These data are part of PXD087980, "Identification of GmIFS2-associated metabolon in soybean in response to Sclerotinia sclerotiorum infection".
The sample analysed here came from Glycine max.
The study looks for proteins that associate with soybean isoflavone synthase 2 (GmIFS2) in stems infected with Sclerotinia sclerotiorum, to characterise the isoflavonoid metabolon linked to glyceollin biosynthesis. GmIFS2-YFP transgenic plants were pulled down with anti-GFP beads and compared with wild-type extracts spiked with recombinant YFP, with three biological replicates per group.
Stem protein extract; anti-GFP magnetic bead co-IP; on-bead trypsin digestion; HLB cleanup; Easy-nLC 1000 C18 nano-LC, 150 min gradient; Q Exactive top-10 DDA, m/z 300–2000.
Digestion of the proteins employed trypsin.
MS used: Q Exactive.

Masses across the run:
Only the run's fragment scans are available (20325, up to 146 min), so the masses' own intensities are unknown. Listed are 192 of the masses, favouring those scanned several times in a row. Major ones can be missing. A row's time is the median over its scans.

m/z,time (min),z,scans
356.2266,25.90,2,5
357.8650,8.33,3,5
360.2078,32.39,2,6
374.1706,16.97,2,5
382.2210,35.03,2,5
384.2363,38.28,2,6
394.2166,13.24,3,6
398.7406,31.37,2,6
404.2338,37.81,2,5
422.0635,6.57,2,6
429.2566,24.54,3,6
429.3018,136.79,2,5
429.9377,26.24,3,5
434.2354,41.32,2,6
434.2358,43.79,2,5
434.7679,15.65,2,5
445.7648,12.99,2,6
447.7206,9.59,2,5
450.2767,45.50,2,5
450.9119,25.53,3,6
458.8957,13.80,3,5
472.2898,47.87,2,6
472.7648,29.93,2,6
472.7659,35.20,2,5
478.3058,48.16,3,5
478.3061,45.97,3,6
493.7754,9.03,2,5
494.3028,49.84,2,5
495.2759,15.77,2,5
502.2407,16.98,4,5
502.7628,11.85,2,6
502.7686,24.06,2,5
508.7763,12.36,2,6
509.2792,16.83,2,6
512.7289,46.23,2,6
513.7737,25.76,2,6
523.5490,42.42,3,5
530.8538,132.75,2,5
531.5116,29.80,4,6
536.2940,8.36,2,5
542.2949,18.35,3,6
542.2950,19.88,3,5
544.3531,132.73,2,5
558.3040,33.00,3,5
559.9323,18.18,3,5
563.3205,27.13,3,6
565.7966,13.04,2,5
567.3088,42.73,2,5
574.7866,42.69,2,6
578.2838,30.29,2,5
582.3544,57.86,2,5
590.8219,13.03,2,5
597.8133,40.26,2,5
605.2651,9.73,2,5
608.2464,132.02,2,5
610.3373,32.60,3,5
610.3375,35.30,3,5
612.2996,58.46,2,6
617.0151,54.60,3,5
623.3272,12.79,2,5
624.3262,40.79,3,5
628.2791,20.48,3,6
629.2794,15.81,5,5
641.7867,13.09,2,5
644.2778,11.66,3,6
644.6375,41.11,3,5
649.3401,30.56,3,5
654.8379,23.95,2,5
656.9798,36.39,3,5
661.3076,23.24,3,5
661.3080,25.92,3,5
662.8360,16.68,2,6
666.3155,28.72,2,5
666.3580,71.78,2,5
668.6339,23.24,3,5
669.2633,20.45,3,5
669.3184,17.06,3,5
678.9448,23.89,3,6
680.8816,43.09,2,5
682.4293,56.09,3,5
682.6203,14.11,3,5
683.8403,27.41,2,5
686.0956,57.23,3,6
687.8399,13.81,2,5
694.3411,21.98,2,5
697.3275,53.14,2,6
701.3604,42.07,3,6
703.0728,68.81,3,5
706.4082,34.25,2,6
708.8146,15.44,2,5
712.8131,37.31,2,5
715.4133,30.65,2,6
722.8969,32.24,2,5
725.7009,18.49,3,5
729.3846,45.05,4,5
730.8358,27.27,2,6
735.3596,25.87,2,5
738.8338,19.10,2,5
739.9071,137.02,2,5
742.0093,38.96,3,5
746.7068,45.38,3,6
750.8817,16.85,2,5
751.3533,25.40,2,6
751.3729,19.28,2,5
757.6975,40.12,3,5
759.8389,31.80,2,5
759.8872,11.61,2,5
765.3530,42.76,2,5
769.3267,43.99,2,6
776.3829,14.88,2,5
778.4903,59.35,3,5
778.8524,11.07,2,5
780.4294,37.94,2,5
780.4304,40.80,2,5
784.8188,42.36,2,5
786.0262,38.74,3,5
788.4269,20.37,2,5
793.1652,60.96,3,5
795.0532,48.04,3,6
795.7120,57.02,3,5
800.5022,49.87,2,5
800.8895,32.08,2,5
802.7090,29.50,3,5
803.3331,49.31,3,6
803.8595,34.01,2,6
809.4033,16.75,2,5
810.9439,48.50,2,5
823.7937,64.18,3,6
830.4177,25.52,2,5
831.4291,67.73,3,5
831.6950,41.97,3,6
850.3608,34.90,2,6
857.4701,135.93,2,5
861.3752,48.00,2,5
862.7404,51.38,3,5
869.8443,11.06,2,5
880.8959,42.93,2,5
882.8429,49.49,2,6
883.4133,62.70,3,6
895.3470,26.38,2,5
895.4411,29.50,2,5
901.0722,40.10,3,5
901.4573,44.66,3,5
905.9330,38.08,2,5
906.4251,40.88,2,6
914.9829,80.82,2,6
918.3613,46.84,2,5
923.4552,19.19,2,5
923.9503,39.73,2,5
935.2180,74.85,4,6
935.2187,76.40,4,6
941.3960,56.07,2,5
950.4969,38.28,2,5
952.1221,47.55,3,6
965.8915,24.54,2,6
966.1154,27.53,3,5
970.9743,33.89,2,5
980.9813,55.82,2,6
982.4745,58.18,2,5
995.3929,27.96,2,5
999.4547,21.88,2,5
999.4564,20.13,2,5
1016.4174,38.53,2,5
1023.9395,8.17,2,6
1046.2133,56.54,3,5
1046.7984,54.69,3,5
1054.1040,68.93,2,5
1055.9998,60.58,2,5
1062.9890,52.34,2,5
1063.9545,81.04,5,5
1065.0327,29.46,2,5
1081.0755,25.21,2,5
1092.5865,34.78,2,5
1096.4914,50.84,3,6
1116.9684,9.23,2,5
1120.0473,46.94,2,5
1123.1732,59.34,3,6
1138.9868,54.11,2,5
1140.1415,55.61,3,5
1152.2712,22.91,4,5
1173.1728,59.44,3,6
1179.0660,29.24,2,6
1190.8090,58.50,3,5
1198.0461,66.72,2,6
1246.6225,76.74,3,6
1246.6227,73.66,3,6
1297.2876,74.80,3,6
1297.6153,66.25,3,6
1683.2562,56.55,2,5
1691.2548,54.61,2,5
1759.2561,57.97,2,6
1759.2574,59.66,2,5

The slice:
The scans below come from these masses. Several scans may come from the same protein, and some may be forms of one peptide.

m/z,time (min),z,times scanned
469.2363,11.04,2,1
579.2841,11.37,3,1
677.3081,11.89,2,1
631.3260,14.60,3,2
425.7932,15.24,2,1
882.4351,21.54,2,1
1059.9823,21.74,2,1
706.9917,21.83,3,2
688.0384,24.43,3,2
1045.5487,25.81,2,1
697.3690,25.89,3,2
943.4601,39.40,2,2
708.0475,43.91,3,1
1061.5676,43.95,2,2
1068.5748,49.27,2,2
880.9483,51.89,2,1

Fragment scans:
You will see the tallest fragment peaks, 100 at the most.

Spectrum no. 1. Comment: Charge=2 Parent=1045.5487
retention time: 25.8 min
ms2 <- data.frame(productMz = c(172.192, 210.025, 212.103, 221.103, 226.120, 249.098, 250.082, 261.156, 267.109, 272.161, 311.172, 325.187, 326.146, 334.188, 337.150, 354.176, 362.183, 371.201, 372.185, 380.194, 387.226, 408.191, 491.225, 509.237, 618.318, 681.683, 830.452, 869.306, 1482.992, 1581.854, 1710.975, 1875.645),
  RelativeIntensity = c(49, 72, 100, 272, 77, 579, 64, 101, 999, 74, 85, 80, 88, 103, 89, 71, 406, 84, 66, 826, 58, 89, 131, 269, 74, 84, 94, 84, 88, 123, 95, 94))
Possible peptides:
1) EHLEPNLGGLTVEQAIQNK | 0.90
Source protein: Linoleate 9S-lipoxygenase-4 (LOX1.5, P38417)
Identified fragments: 212.10: internal PN; 249.10: b2-H2O; 261.16: y2; 267.11: b2; 272.16: internal GLT; 325.19: internal PNL; 362.18: b3-H2O; 372.19: y3-NH3; 380.19: b3; 491.23: b4-H2O; 509.24: b4; 1581.85: y15

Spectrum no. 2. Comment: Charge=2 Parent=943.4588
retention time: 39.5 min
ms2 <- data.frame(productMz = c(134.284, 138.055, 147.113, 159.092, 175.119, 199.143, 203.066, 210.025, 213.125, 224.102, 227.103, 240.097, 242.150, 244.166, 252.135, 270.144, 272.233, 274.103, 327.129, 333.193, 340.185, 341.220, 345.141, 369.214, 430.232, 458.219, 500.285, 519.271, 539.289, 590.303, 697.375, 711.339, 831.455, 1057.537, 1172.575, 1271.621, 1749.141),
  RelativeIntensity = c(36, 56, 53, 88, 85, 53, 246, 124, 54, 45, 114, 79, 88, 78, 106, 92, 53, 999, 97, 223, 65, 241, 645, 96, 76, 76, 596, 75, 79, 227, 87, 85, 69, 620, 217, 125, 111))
Possible peptides:
1) SDAAIQQDPELQAWWK | 0.99
Source protein: a variant or close relative of Linoleate 9S-lipoxygenase-4 (LOX1.5, P38417)
Identified fragments: 147.11: y1; 159.09: imm. W; 203.07: b2; 227.10: internal PE; 242.15: internal IQ; 274.10: b3; 327.13: b4-H2O; 333.19: y2; 340.19: internal PEL; 345.14: b4; 430.23: a5; 458.22: b5; 519.27: y3; 590.30: y4; 831.46: y6; 1057.54: y8; 1172.58: y9

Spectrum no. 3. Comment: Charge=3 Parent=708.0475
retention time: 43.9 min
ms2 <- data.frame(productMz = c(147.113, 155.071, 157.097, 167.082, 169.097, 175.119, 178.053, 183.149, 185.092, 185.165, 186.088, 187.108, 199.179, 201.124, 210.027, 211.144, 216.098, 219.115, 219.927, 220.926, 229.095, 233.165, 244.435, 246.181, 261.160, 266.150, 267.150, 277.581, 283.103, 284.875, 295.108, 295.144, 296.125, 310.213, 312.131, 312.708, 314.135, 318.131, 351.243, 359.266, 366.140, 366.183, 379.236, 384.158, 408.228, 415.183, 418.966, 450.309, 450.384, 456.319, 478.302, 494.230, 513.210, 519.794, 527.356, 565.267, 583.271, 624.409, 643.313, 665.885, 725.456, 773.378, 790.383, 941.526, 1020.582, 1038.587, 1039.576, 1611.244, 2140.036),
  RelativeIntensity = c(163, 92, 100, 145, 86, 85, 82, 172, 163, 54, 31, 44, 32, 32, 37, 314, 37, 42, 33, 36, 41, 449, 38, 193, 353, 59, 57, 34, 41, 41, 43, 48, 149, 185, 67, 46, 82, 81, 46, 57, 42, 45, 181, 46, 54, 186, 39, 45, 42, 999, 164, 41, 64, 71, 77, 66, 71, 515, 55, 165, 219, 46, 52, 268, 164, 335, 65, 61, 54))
Possible peptides:
1) IFFANNTYLPSETPAPLVK | 0.99
Source protein: a variant or close relative of Linoleate 9S-lipoxygenase-4 (LOX1.5, P38417)
Identified fragments: 147.11: y1; 157.10: internal PS-CO; 167.08: internal PS-H2O; 169.10: internal PA; 183.15: internal LP-CO; 185.09: internal PS; 186.09: internal AN; 211.14: internal LP; 216.10: internal NT; 219.12: internal FA; 229.10: internal NN; 233.17: a2; 246.18: y2; 261.16: b2; 266.15: internal PAP; 267.15: internal FF-CO; 295.14: internal FF; 296.13: internal PSE-H2O; 310.21: internal PLV; 312.71: y6 2+; 314.14: internal PSE; 318.13: internal SET; 359.27: y3; 366.18: internal FFA; 379.24: internal PAPL; 408.23: b3; 415.18: internal PSET; 456.32: y4; 478.30: internal PAPLV; 519.79: y10 2+; 527.36: y5; 583.27: internal PSETPA; 624.41: y6; 725.46: y7; 790.38: b7-H2O; 941.53: y9; 1020.58: y10-H2O; 1038.59: y10

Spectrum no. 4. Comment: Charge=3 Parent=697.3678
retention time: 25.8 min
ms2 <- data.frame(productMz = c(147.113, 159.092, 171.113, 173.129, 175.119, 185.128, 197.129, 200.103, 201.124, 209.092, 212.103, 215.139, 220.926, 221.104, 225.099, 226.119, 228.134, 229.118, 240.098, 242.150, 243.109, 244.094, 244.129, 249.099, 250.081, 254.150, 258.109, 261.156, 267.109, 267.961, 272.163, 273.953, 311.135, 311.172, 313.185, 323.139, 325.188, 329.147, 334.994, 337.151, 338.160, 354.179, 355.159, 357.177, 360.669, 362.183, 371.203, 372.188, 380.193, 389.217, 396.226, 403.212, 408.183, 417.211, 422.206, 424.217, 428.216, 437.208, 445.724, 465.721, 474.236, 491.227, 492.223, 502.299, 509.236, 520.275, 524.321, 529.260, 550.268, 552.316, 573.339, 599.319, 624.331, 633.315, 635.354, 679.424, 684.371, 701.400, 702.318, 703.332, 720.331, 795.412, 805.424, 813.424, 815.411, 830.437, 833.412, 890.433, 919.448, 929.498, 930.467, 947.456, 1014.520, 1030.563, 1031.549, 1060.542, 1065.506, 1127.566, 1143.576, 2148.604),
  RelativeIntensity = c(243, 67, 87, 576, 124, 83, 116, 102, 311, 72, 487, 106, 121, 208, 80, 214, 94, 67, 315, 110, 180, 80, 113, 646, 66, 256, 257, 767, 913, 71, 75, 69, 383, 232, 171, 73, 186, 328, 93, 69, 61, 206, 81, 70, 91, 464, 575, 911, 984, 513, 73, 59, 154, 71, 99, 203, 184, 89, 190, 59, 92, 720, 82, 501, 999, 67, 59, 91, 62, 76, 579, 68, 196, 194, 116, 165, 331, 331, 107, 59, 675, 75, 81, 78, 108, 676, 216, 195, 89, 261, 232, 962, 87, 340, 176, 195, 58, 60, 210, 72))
Same neutral mass as scan 1, in a different charge state and at about the same time. The peaks in common include scan 1's b2, b3, b4 and y2.
Possible peptides:
1) EHLEPNLGGLTVEQAIQNK | 0.99
Source protein: Linoleate 9S-lipoxygenase-4 (LOX1.5, P38417)
Identified fragments: 147.11: y1; 171.11: internal LG; 173.13: internal TV-CO; 185.13: internal AI; 197.13: internal LT-H2O; 200.10: internal QA; 201.12: internal TV; 212.10: internal PN; 215.14: internal LT; 228.13: internal NL; 229.12: internal VE; 240.10: internal EQ-H2O; 242.15: internal IQ; 243.11: internal QN; 244.13: y2-NH3; 249.10: b2-H2O; 254.15: internal GLT-H2O; 258.11: internal EQ; 261.16: y2; 267.11: b2; 272.16: internal GLT; 311.14: internal EQA-H2O; 313.19: internal QAI; 325.19: internal PNL; 329.15: internal EQA; 357.18: internal VEQ; 360.67: b6 2+; 362.18: b3-H2O; 371.20: y3-H2O; 372.19: y3-NH3; 380.19: b3; 389.22: y3; 417.21: b7 2+; 428.22: internal VEQA; 437.21: b8-NH3 2+; 445.72: b8 2+; 465.72: b9-NH3 2+; 474.24: b9 2+; 491.23: b4-H2O; 502.30: y4; 509.24: b4; 552.32: internal PNLGGL; 573.34: y5; 684.37: y6-NH3; 701.40: y6; 702.32: b6-H2O; 720.33: b6; 805.42: a7; 815.41: b7-H2O; 830.44: y7; 833.41: b7; 890.43: b8; 929.50: y8; 947.46: b9; 1030.56: y9; 1060.54: b10; 1143.58: b11-H2O

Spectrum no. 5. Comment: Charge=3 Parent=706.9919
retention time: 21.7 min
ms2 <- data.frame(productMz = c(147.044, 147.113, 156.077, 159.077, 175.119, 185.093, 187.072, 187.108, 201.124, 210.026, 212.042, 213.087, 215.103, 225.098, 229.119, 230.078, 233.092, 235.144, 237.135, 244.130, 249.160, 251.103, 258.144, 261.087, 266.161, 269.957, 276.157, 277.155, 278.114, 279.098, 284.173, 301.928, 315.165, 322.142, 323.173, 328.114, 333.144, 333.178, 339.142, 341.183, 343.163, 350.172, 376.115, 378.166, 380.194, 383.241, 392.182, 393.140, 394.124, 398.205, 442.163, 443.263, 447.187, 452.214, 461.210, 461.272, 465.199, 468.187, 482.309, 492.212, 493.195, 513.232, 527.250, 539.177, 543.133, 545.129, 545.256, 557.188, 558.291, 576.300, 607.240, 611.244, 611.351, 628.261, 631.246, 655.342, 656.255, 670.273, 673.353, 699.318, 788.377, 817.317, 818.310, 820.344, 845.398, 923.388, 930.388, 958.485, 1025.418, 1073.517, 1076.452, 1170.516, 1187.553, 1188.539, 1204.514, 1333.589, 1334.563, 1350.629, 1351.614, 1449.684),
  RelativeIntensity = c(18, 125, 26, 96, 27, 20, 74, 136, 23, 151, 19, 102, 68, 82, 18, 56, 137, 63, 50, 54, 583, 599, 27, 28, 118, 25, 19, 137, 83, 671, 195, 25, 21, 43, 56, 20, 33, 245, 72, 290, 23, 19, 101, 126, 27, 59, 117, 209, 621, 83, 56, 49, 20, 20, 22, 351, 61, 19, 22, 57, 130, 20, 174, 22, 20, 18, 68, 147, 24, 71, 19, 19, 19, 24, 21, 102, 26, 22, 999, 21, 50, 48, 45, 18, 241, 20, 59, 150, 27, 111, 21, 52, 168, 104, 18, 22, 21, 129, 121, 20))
Possible peptides:
1) IYDYDVYNDLGDPDKGEK | 0.99
Source protein: a variant or close relative of Linoleate 9S-lipoxygenase-4 (LOX1.5, P38417)
Identified fragments: 147.11: y1; 249.16: a2; 258.14: y2-H2O; 276.16: y2; 277.16: b2; 315.17: y3-H2O; 328.11: internal DPD; 333.18: y3; 341.18: internal PDK; 343.16: internal NDL; 378.17: internal YDV; 392.18: b3; 393.14: internal YND; 394.12: internal DYD; 398.21: internal PDKG; 442.16: internal YDY; 443.26: y4-H2O; 461.27: y4; 492.21: internal DVYN; 493.20: internal DYDV; 527.25: internal PDKGE; 557.19: internal YDYD; 558.29: y5-H2O; 576.30: y5; 655.34: y6-H2O; 670.27: b5; 673.35: y6; 788.38: y7; 845.40: y8; 958.49: y9; 1073.52: y10; 1187.55: y11; 1333.59: y12-NH3; 1350.63: y12; 1449.68: y13

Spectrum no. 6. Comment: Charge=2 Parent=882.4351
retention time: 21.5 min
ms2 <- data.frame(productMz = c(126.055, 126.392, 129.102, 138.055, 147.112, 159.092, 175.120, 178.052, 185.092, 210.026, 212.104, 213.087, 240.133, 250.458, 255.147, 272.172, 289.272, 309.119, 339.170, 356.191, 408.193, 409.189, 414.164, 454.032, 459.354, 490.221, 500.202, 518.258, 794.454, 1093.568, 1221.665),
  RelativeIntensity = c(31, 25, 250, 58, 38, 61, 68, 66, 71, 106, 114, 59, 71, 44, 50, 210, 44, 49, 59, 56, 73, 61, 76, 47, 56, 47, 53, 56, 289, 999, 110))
Possible peptides:
1) DPNSEKPSDFVYLPR | 0.99
Source protein: Linoleate 9S-lipoxygenase-4 (LOX1.5, P38417)
Identified fragments: 175.12: y1; 185.09: a2; 212.10: internal PN; 213.09: b2; 255.15: y2-NH3; 272.17: y2; 309.12: b3-H2O; 414.16: b4; 794.45: y6; 1093.57: y9; 1221.67: y10

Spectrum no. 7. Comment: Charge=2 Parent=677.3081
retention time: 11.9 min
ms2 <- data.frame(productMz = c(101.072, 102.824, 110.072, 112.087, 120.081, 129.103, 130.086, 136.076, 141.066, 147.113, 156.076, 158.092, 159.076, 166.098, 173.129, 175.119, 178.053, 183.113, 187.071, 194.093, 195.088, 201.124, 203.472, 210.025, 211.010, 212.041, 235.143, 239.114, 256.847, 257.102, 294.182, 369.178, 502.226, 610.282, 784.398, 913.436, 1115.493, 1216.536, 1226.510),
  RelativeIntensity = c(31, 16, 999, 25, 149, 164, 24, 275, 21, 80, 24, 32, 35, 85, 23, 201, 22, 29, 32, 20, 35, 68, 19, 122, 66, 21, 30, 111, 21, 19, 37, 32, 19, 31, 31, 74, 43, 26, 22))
Possible peptides:
1) HTSDEFYLGER | 0.99
Source protein: a variant or close relative of Linoleate 9S-lipoxygenase-4 (LOX1.5, P38417)
Identified fragments: 110.07: imm. H; 112.09: imm. R-NH3; 120.08: imm. F; 136.08: imm. Y; 158.09: y1-NH3; 159.08: internal GE-CO; 175.12: y1; 187.07: internal GE; 239.11: b2; 784.40: y6; 913.44: y7; 1115.49: y9; 1216.54: y10

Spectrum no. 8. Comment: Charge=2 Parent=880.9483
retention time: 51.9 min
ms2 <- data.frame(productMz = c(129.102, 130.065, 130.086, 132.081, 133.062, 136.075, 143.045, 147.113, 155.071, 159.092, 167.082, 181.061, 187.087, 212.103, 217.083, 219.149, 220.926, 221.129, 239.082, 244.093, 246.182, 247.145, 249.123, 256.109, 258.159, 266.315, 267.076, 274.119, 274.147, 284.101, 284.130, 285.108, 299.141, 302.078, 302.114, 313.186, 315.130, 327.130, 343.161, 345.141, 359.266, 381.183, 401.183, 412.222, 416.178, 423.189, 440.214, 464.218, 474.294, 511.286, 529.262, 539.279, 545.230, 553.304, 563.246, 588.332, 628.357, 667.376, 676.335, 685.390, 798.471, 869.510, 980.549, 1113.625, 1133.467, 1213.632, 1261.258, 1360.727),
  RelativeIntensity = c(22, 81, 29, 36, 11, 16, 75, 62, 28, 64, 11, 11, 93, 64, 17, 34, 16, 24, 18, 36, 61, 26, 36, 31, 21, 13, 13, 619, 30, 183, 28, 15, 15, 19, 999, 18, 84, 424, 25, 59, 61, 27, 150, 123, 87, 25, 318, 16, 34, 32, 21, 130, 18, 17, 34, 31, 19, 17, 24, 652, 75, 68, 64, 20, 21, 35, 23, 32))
Possible peptides:
1) DWVFTDQALPNDLVK | 0.99
Source protein: Linoleate 9S-lipoxygenase-4 (LOX1.5, P38417)
Identified fragments: 129.10: y1-H2O; 130.09: y1-NH3; 147.11: y1; 159.09: imm. W; 212.10: internal PN; 217.08: internal TD; 219.15: internal VF-CO; 221.13: internal FT-CO; 244.09: internal DQ; 246.18: y2; 247.15: internal VF; 249.12: internal FT; 274.12: a2; 284.10: b2-H2O; 302.11: b2; 313.19: internal QAL; 315.13: internal DQA; 327.13: internal PND; 343.16: internal NDL; 345.14: internal TDQ; 359.27: y3; 401.18: b3; 416.18: internal TDQA; 440.21: internal LPND; 474.29: y4; 588.33: y5; 667.38: y6-H2O; 685.39: y6; 798.47: y7; 869.51: y8; 980.55: y9-NH3

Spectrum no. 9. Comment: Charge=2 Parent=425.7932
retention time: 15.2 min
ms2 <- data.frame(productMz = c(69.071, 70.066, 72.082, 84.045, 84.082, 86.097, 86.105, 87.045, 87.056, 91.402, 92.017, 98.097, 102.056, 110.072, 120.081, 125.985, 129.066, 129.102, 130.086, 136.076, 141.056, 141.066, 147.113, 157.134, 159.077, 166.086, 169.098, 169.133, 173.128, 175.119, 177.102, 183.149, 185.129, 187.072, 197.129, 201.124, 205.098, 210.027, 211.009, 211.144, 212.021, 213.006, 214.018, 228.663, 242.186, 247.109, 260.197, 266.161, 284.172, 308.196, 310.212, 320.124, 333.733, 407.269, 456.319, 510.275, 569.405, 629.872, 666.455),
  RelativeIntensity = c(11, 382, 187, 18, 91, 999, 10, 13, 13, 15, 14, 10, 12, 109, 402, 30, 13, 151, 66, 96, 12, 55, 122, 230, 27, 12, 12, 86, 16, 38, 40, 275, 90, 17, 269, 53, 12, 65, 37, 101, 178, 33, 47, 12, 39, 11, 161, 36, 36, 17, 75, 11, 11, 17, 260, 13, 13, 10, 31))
Possible peptides:
1) IAPIPVIK | 0.98
Source protein: Linoleate 9S-lipoxygenase-4 (LOX1.5, P38417)
Identified fragments: 70.07: imm. P; 72.08: imm. V; 84.08: imm. K-NH3; 86.10: imm. L/I; 129.10: y1-H2O; 130.09: y1-NH3; 147.11: y1; 157.13: a2; 169.10: internal AP; 169.13: internal PV-CO; 183.15: internal PI-CO; 185.13: b2; 197.13: internal PV; 211.14: internal PI; 228.66: y4 2+; 242.19: y2-H2O; 260.20: y2; 308.20: internal PIP; 310.21: internal IPV; 333.73: y6 2+; 407.27: internal PIPV; 456.32: y4; 569.41: y5; 666.46: y6

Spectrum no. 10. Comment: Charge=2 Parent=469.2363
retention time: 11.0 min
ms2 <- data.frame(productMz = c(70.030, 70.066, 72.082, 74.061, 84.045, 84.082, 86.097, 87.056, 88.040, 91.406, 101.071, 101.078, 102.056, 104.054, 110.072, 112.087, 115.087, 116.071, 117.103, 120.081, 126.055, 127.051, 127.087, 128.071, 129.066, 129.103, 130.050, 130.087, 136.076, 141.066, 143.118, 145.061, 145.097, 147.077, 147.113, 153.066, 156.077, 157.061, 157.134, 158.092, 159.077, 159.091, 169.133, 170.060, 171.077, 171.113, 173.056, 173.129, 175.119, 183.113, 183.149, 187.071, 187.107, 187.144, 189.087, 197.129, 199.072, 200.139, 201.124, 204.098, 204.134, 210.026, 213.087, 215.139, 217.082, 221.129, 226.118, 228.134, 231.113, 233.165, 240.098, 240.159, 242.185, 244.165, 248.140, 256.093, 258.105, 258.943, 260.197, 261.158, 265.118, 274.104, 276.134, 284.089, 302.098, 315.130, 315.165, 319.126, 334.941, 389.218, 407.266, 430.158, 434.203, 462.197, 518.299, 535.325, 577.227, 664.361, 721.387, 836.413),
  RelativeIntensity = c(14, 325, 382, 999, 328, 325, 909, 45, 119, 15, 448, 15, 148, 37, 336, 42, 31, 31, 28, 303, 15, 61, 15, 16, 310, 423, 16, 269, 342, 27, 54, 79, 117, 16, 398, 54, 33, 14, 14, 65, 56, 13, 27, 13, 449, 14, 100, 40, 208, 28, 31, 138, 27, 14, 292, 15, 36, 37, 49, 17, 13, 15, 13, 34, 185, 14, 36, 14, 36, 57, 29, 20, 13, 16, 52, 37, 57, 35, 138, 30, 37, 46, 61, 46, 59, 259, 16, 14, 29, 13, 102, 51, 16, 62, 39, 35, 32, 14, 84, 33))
Possible peptides:
1) TDGEQFLK | 0.99
Source protein: Linoleate 9S-lipoxygenase-4 (LOX1.5, P38417)
Identified fragments: 74.06: a1; 84.05: imm. E-H2O; 84.08: imm. K-NH3; 86.10: imm. L/I; 88.04: imm. D; 101.07: imm. Q; 102.06: imm. E; 120.08: imm. F; 129.10: y1-H2O; 130.09: y1-NH3; 147.11: y1; 189.09: a2; 199.07: b2-H2O; 217.08: b2; 242.19: y2-H2O; 256.09: b3-H2O; 260.20: y2; 274.10: b3; 284.09: internal DGE-H2O; 302.10: internal DGE; 315.13: internal GEQ; 389.22: internal QFL; 407.27: y3; 430.16: internal DGEQ; 462.20: internal GEQF; 518.30: y4-NH3; 535.33: y4; 664.36: y5; 721.39: y6; 836.41: y7

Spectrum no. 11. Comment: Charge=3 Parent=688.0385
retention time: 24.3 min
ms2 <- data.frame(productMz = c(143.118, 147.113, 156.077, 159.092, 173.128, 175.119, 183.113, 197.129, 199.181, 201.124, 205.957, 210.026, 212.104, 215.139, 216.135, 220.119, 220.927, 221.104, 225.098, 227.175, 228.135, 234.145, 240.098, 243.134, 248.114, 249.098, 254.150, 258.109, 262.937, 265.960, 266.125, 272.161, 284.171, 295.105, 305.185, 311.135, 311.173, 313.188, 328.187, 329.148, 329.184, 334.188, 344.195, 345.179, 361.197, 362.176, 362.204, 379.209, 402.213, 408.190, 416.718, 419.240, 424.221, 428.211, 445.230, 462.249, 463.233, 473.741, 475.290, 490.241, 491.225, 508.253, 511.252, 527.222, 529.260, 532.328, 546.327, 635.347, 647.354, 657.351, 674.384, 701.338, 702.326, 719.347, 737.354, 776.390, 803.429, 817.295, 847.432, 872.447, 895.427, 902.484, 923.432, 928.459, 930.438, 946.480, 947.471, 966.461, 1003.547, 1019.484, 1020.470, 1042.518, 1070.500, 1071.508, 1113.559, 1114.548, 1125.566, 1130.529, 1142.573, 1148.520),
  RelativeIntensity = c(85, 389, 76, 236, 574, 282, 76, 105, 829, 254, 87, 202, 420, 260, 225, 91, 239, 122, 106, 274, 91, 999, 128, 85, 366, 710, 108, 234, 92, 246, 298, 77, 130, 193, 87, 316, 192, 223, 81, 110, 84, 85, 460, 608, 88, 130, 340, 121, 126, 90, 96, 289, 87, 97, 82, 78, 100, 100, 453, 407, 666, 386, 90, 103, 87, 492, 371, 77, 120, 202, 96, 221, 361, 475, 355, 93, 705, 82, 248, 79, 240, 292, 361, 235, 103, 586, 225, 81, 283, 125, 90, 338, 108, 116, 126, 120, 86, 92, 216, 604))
Possible peptides:
1) QHLEPNLGGLTVEQAIQSK | 0.99
Source protein: a variant or close relative of Linoleate 9S-lipoxygenase-4 (LOX1.5, P38417)
Identified fragments: 147.11: y1; 173.13: internal TV-CO; 183.11: internal TV-H2O; 197.13: internal LT-H2O; 201.12: internal TV; 212.10: internal PN; 215.14: internal LT; 216.14: y2-H2O; 228.14: internal NL; 234.15: y2; 240.10: internal EQ-H2O; 243.13: internal LE; 248.11: b2-H2O; 249.10: b2-NH3; 254.15: internal GLT-H2O; 258.11: internal EQ; 266.13: b2; 272.16: internal GLT; 311.14: internal EQA-H2O; 313.19: internal QAI; 329.15: internal EQA; 329.18: y6-NH3 2+; 344.20: y3-H2O; 345.18: y3-NH3; 361.20: b3-H2O; 362.20: y3; 379.21: b3; 402.21: y7 2+; 416.72: b7 2+; 445.23: b8 2+; 473.74: b9 2+; 475.29: y4; 490.24: b4-H2O; 491.23: b4-NH3; 508.25: b4; 546.33: y5; 657.35: y6-NH3; 674.38: y6; 701.34: b6-H2O; 702.33: b6-NH3; 719.35: b6; 803.43: y7; 928.46: b9-H2O; 946.48: b9; 1003.55: y9

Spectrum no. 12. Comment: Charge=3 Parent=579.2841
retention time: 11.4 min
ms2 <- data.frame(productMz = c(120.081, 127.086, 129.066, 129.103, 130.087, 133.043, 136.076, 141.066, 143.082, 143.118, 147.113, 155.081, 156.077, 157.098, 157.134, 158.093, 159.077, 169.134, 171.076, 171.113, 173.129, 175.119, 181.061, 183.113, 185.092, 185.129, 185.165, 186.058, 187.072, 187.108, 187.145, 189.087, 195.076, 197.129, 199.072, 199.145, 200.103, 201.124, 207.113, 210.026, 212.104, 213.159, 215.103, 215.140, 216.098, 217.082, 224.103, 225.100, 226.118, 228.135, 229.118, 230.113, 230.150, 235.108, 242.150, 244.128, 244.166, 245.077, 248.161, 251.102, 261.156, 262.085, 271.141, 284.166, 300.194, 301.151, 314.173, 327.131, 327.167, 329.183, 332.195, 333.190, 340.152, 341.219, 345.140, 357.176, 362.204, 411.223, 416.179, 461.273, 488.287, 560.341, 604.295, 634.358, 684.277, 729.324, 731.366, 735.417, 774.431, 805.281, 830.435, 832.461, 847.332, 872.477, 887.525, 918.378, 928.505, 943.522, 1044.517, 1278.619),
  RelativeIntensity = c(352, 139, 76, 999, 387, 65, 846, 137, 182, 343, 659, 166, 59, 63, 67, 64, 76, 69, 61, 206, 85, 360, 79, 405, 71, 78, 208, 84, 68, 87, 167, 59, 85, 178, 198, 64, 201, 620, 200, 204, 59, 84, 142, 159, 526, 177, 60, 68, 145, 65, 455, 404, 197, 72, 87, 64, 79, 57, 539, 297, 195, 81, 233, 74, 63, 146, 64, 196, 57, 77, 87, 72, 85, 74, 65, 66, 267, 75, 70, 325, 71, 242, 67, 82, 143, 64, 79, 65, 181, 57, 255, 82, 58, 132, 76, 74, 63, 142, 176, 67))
Possible peptides:
1) LDTQAYGDHTC(+57.02)IITK | 0.99
Source protein: a variant or close relative of Linoleate 9S-lipoxygenase-4 (LOX1.5, P38417)
Identified fragments: 129.10: y1-H2O; 130.09: y1-NH3; 133.04: imm. C(cam); 136.08: imm. Y; 147.11: y1; 201.12: a2; 229.12: b2; 230.15: y2-H2O; 248.16: y2; 301.15: internal TQA; 327.13: internal DTQ-H2O; 345.14: internal DTQ; 416.18: internal DTQA; 604.30: y10 2+; 634.36: y5; 735.42: y6; 872.48: y7; 1044.52: y9; 1278.62: y11

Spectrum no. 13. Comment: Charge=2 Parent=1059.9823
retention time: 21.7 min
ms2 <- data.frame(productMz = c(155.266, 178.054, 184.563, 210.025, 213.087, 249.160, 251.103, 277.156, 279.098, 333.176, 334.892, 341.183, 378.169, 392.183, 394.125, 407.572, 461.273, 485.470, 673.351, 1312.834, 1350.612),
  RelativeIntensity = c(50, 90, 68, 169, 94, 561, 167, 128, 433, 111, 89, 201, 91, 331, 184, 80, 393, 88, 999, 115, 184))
Same neutral mass as scan 5, in a different charge state and at about the same time. Recurring here: scan 5's b2, b3, y3, y4, y6 and y12.
Possible peptides:
1) IYDYDVYNDLGDPDKGEK | 0.90
Source protein: a variant or close relative of Linoleate 9S-lipoxygenase-4 (LOX1.5, P38417)
Identified fragments: 213.09: internal DP; 249.16: a2; 251.10: internal YD-CO; 277.16: b2; 279.10: internal YD; 333.18: y3; 341.18: internal PDK; 378.17: internal YDV; 392.18: b3; 394.13: internal DYD; 461.27: y4; 673.35: y6; 1350.61: y12

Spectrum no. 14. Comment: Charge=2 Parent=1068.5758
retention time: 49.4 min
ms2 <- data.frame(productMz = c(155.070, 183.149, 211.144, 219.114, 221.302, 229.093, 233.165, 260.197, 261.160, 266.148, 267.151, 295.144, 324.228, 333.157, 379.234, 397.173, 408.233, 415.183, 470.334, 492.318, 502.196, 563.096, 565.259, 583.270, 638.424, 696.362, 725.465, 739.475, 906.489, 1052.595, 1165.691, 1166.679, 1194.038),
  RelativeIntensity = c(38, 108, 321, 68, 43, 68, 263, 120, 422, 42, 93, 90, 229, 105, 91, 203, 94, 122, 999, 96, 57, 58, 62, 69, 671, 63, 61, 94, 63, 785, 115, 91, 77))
Possible peptides:
1) IFFANNTYLPSETPAPLLK | 0.90
Source protein: Linoleate 9S-lipoxygenase-4 (LOX1.5, P38417)
Identified fragments: 183.15: internal LP-CO; 211.14: internal LP; 219.11: internal FA; 229.09: internal NN; 233.17: a2; 260.20: y2; 261.16: b2; 267.15: internal FF-CO; 295.14: internal FF; 324.23: internal PLL; 333.16: internal FAN; 379.23: internal PAPL; 408.23: b3; 415.18: internal PSET; 470.33: y4; 492.32: internal PAPLL; 583.27: internal PSETPA; 638.42: y6; 739.48: y7; 1052.60: y10; 1165.69: y11

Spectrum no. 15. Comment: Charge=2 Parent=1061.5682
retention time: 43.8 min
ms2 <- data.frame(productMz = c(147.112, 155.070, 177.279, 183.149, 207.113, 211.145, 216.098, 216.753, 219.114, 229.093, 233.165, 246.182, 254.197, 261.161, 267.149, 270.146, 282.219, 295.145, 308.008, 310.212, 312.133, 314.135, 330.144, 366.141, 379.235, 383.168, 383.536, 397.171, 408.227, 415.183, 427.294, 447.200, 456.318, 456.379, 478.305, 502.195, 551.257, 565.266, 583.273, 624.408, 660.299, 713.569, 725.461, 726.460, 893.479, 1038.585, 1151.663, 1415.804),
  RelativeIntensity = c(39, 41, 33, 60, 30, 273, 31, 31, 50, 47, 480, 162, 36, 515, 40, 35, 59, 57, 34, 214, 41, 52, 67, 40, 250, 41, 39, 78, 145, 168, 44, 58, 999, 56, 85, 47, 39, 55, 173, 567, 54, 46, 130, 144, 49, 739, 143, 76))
Same neutral mass as scan 3, at another charge and at about the same time. Shared peaks include scan 3's b2, b3, y1, y2, y4, y6, y7 and y10.
Possible peptides:
1) IFFANNTYLPSETPAPLVK | 0.99
Source protein: a variant or close relative of Linoleate 9S-lipoxygenase-4 (LOX1.5, P38417)
Identified fragments: 147.11: y1; 183.15: internal LP-CO; 211.15: internal LP; 216.10: internal NT; 219.11: internal FA; 229.09: internal NN; 233.17: a2; 246.18: y2; 261.16: b2; 267.15: internal FF-CO; 270.15: internal TPA; 295.15: internal FF; 310.21: internal PLV; 312.13: internal NNT-H2O; 314.14: internal PSE; 330.14: internal NNT; 379.24: internal PAPL; 408.23: b3; 415.18: internal PSET; 447.20: internal FANN; 456.32: y4; 478.31: internal PAPLV; 583.27: internal PSETPA; 624.41: y6; 725.46: y7; 1038.59: y10; 1151.66: y11; 1415.80: y13

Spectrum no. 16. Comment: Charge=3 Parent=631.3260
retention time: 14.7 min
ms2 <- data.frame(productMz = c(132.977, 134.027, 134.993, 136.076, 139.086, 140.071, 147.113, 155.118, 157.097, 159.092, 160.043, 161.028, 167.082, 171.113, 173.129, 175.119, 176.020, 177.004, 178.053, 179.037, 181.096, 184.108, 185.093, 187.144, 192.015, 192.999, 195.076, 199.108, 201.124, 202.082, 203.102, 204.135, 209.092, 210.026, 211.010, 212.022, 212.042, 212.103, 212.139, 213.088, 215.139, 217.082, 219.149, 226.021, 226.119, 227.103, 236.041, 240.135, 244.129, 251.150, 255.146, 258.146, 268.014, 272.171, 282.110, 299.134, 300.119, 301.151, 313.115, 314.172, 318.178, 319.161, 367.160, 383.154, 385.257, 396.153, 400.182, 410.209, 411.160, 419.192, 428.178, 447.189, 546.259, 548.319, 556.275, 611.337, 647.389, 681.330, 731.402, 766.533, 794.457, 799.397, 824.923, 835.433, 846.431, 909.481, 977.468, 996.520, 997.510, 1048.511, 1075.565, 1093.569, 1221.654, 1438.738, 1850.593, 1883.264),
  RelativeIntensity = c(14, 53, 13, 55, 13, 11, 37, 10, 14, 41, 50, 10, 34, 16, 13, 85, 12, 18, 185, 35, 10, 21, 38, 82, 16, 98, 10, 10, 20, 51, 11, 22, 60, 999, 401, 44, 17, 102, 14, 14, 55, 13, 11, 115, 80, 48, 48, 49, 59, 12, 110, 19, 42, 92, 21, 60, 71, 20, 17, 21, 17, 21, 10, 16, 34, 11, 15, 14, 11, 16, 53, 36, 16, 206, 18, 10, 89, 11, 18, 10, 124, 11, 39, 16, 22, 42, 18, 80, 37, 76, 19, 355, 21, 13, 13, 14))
Compared with scan 6, this peptide measures about 128.10 Da heavier. The peaks in common include scan 6's y1, y2, y6, y9 and y10.
Possible peptides:
1) KDPNSEKPSDFVYLPR | 0.99
Source protein: Linoleate 9S-lipoxygenase-4 (LOX1.5, P38417)
Identified fragments: 136.08: imm. Y; 175.12: y1; 226.12: b2-H2O; 227.10: b2-NH3; 244.13: b2; 255.15: y2-NH3; 272.17: y2; 282.11: internal PSD-H2O; 299.13: internal PNS; 300.12: internal PSD; 385.26: y3; 410.21: internal FVY; 428.18: internal PNSE; 447.19: internal PSDF; 546.26: internal PSDFV; 548.32: y4; 556.28: internal PNSEK; 611.34: y10 2+; 647.39: y5; 794.46: y6; 799.40: b7; 824.92: y14 2+; 909.48: y7; 996.52: y8; 1075.57: y9-H2O; 1093.57: y9; 1221.65: y10

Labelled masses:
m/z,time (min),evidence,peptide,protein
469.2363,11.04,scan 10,TDGEQFLK,LOX1.5
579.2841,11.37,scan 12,LDTQAYGDHTC(+57.02)IITK,a variant or close relative of LOX1.5
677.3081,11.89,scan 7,HTSDEFYLGER,a variant or close relative of LOX1.5
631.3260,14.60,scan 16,KDPNSEKPSDFVYLPR,LOX1.5
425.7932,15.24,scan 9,IAPIPVIK,LOX1.5
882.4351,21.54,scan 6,DPNSEKPSDFVYLPR,LOX1.5
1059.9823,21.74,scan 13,IYDYDVYNDLGDPDKGEK,a variant or close relative of LOX1.5
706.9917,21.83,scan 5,IYDYDVYNDLGDPDKGEK,a variant or close relative of LOX1.5
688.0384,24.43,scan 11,QHLEPNLGGLTVEQAIQSK,a variant or close relative of LOX1.5
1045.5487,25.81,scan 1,EHLEPNLGGLTVEQAIQNK,LOX1.5
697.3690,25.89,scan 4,EHLEPNLGGLTVEQAIQNK,LOX1.5
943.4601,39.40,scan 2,SDAAIQQDPELQAWWK,a variant or close relative of LOX1.5
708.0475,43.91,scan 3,IFFANNTYLPSETPAPLVK,a variant or close relative of LOX1.5
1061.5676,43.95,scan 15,IFFANNTYLPSETPAPLVK,a variant or close relative of LOX1.5
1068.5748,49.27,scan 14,IFFANNTYLPSETPAPLLK,LOX1.5
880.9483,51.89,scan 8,DWVFTDQALPNDLVK,LOX1.5

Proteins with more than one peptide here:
- Scans 1, 2, 3, 4, 5, 6, 7, 8, 9, 10, 11, 12, 13, 14, 15 and 16: 13 peptides of Linoleate 9S-lipoxygenase-4 (LOX1.5, P38417) or of its close relatives.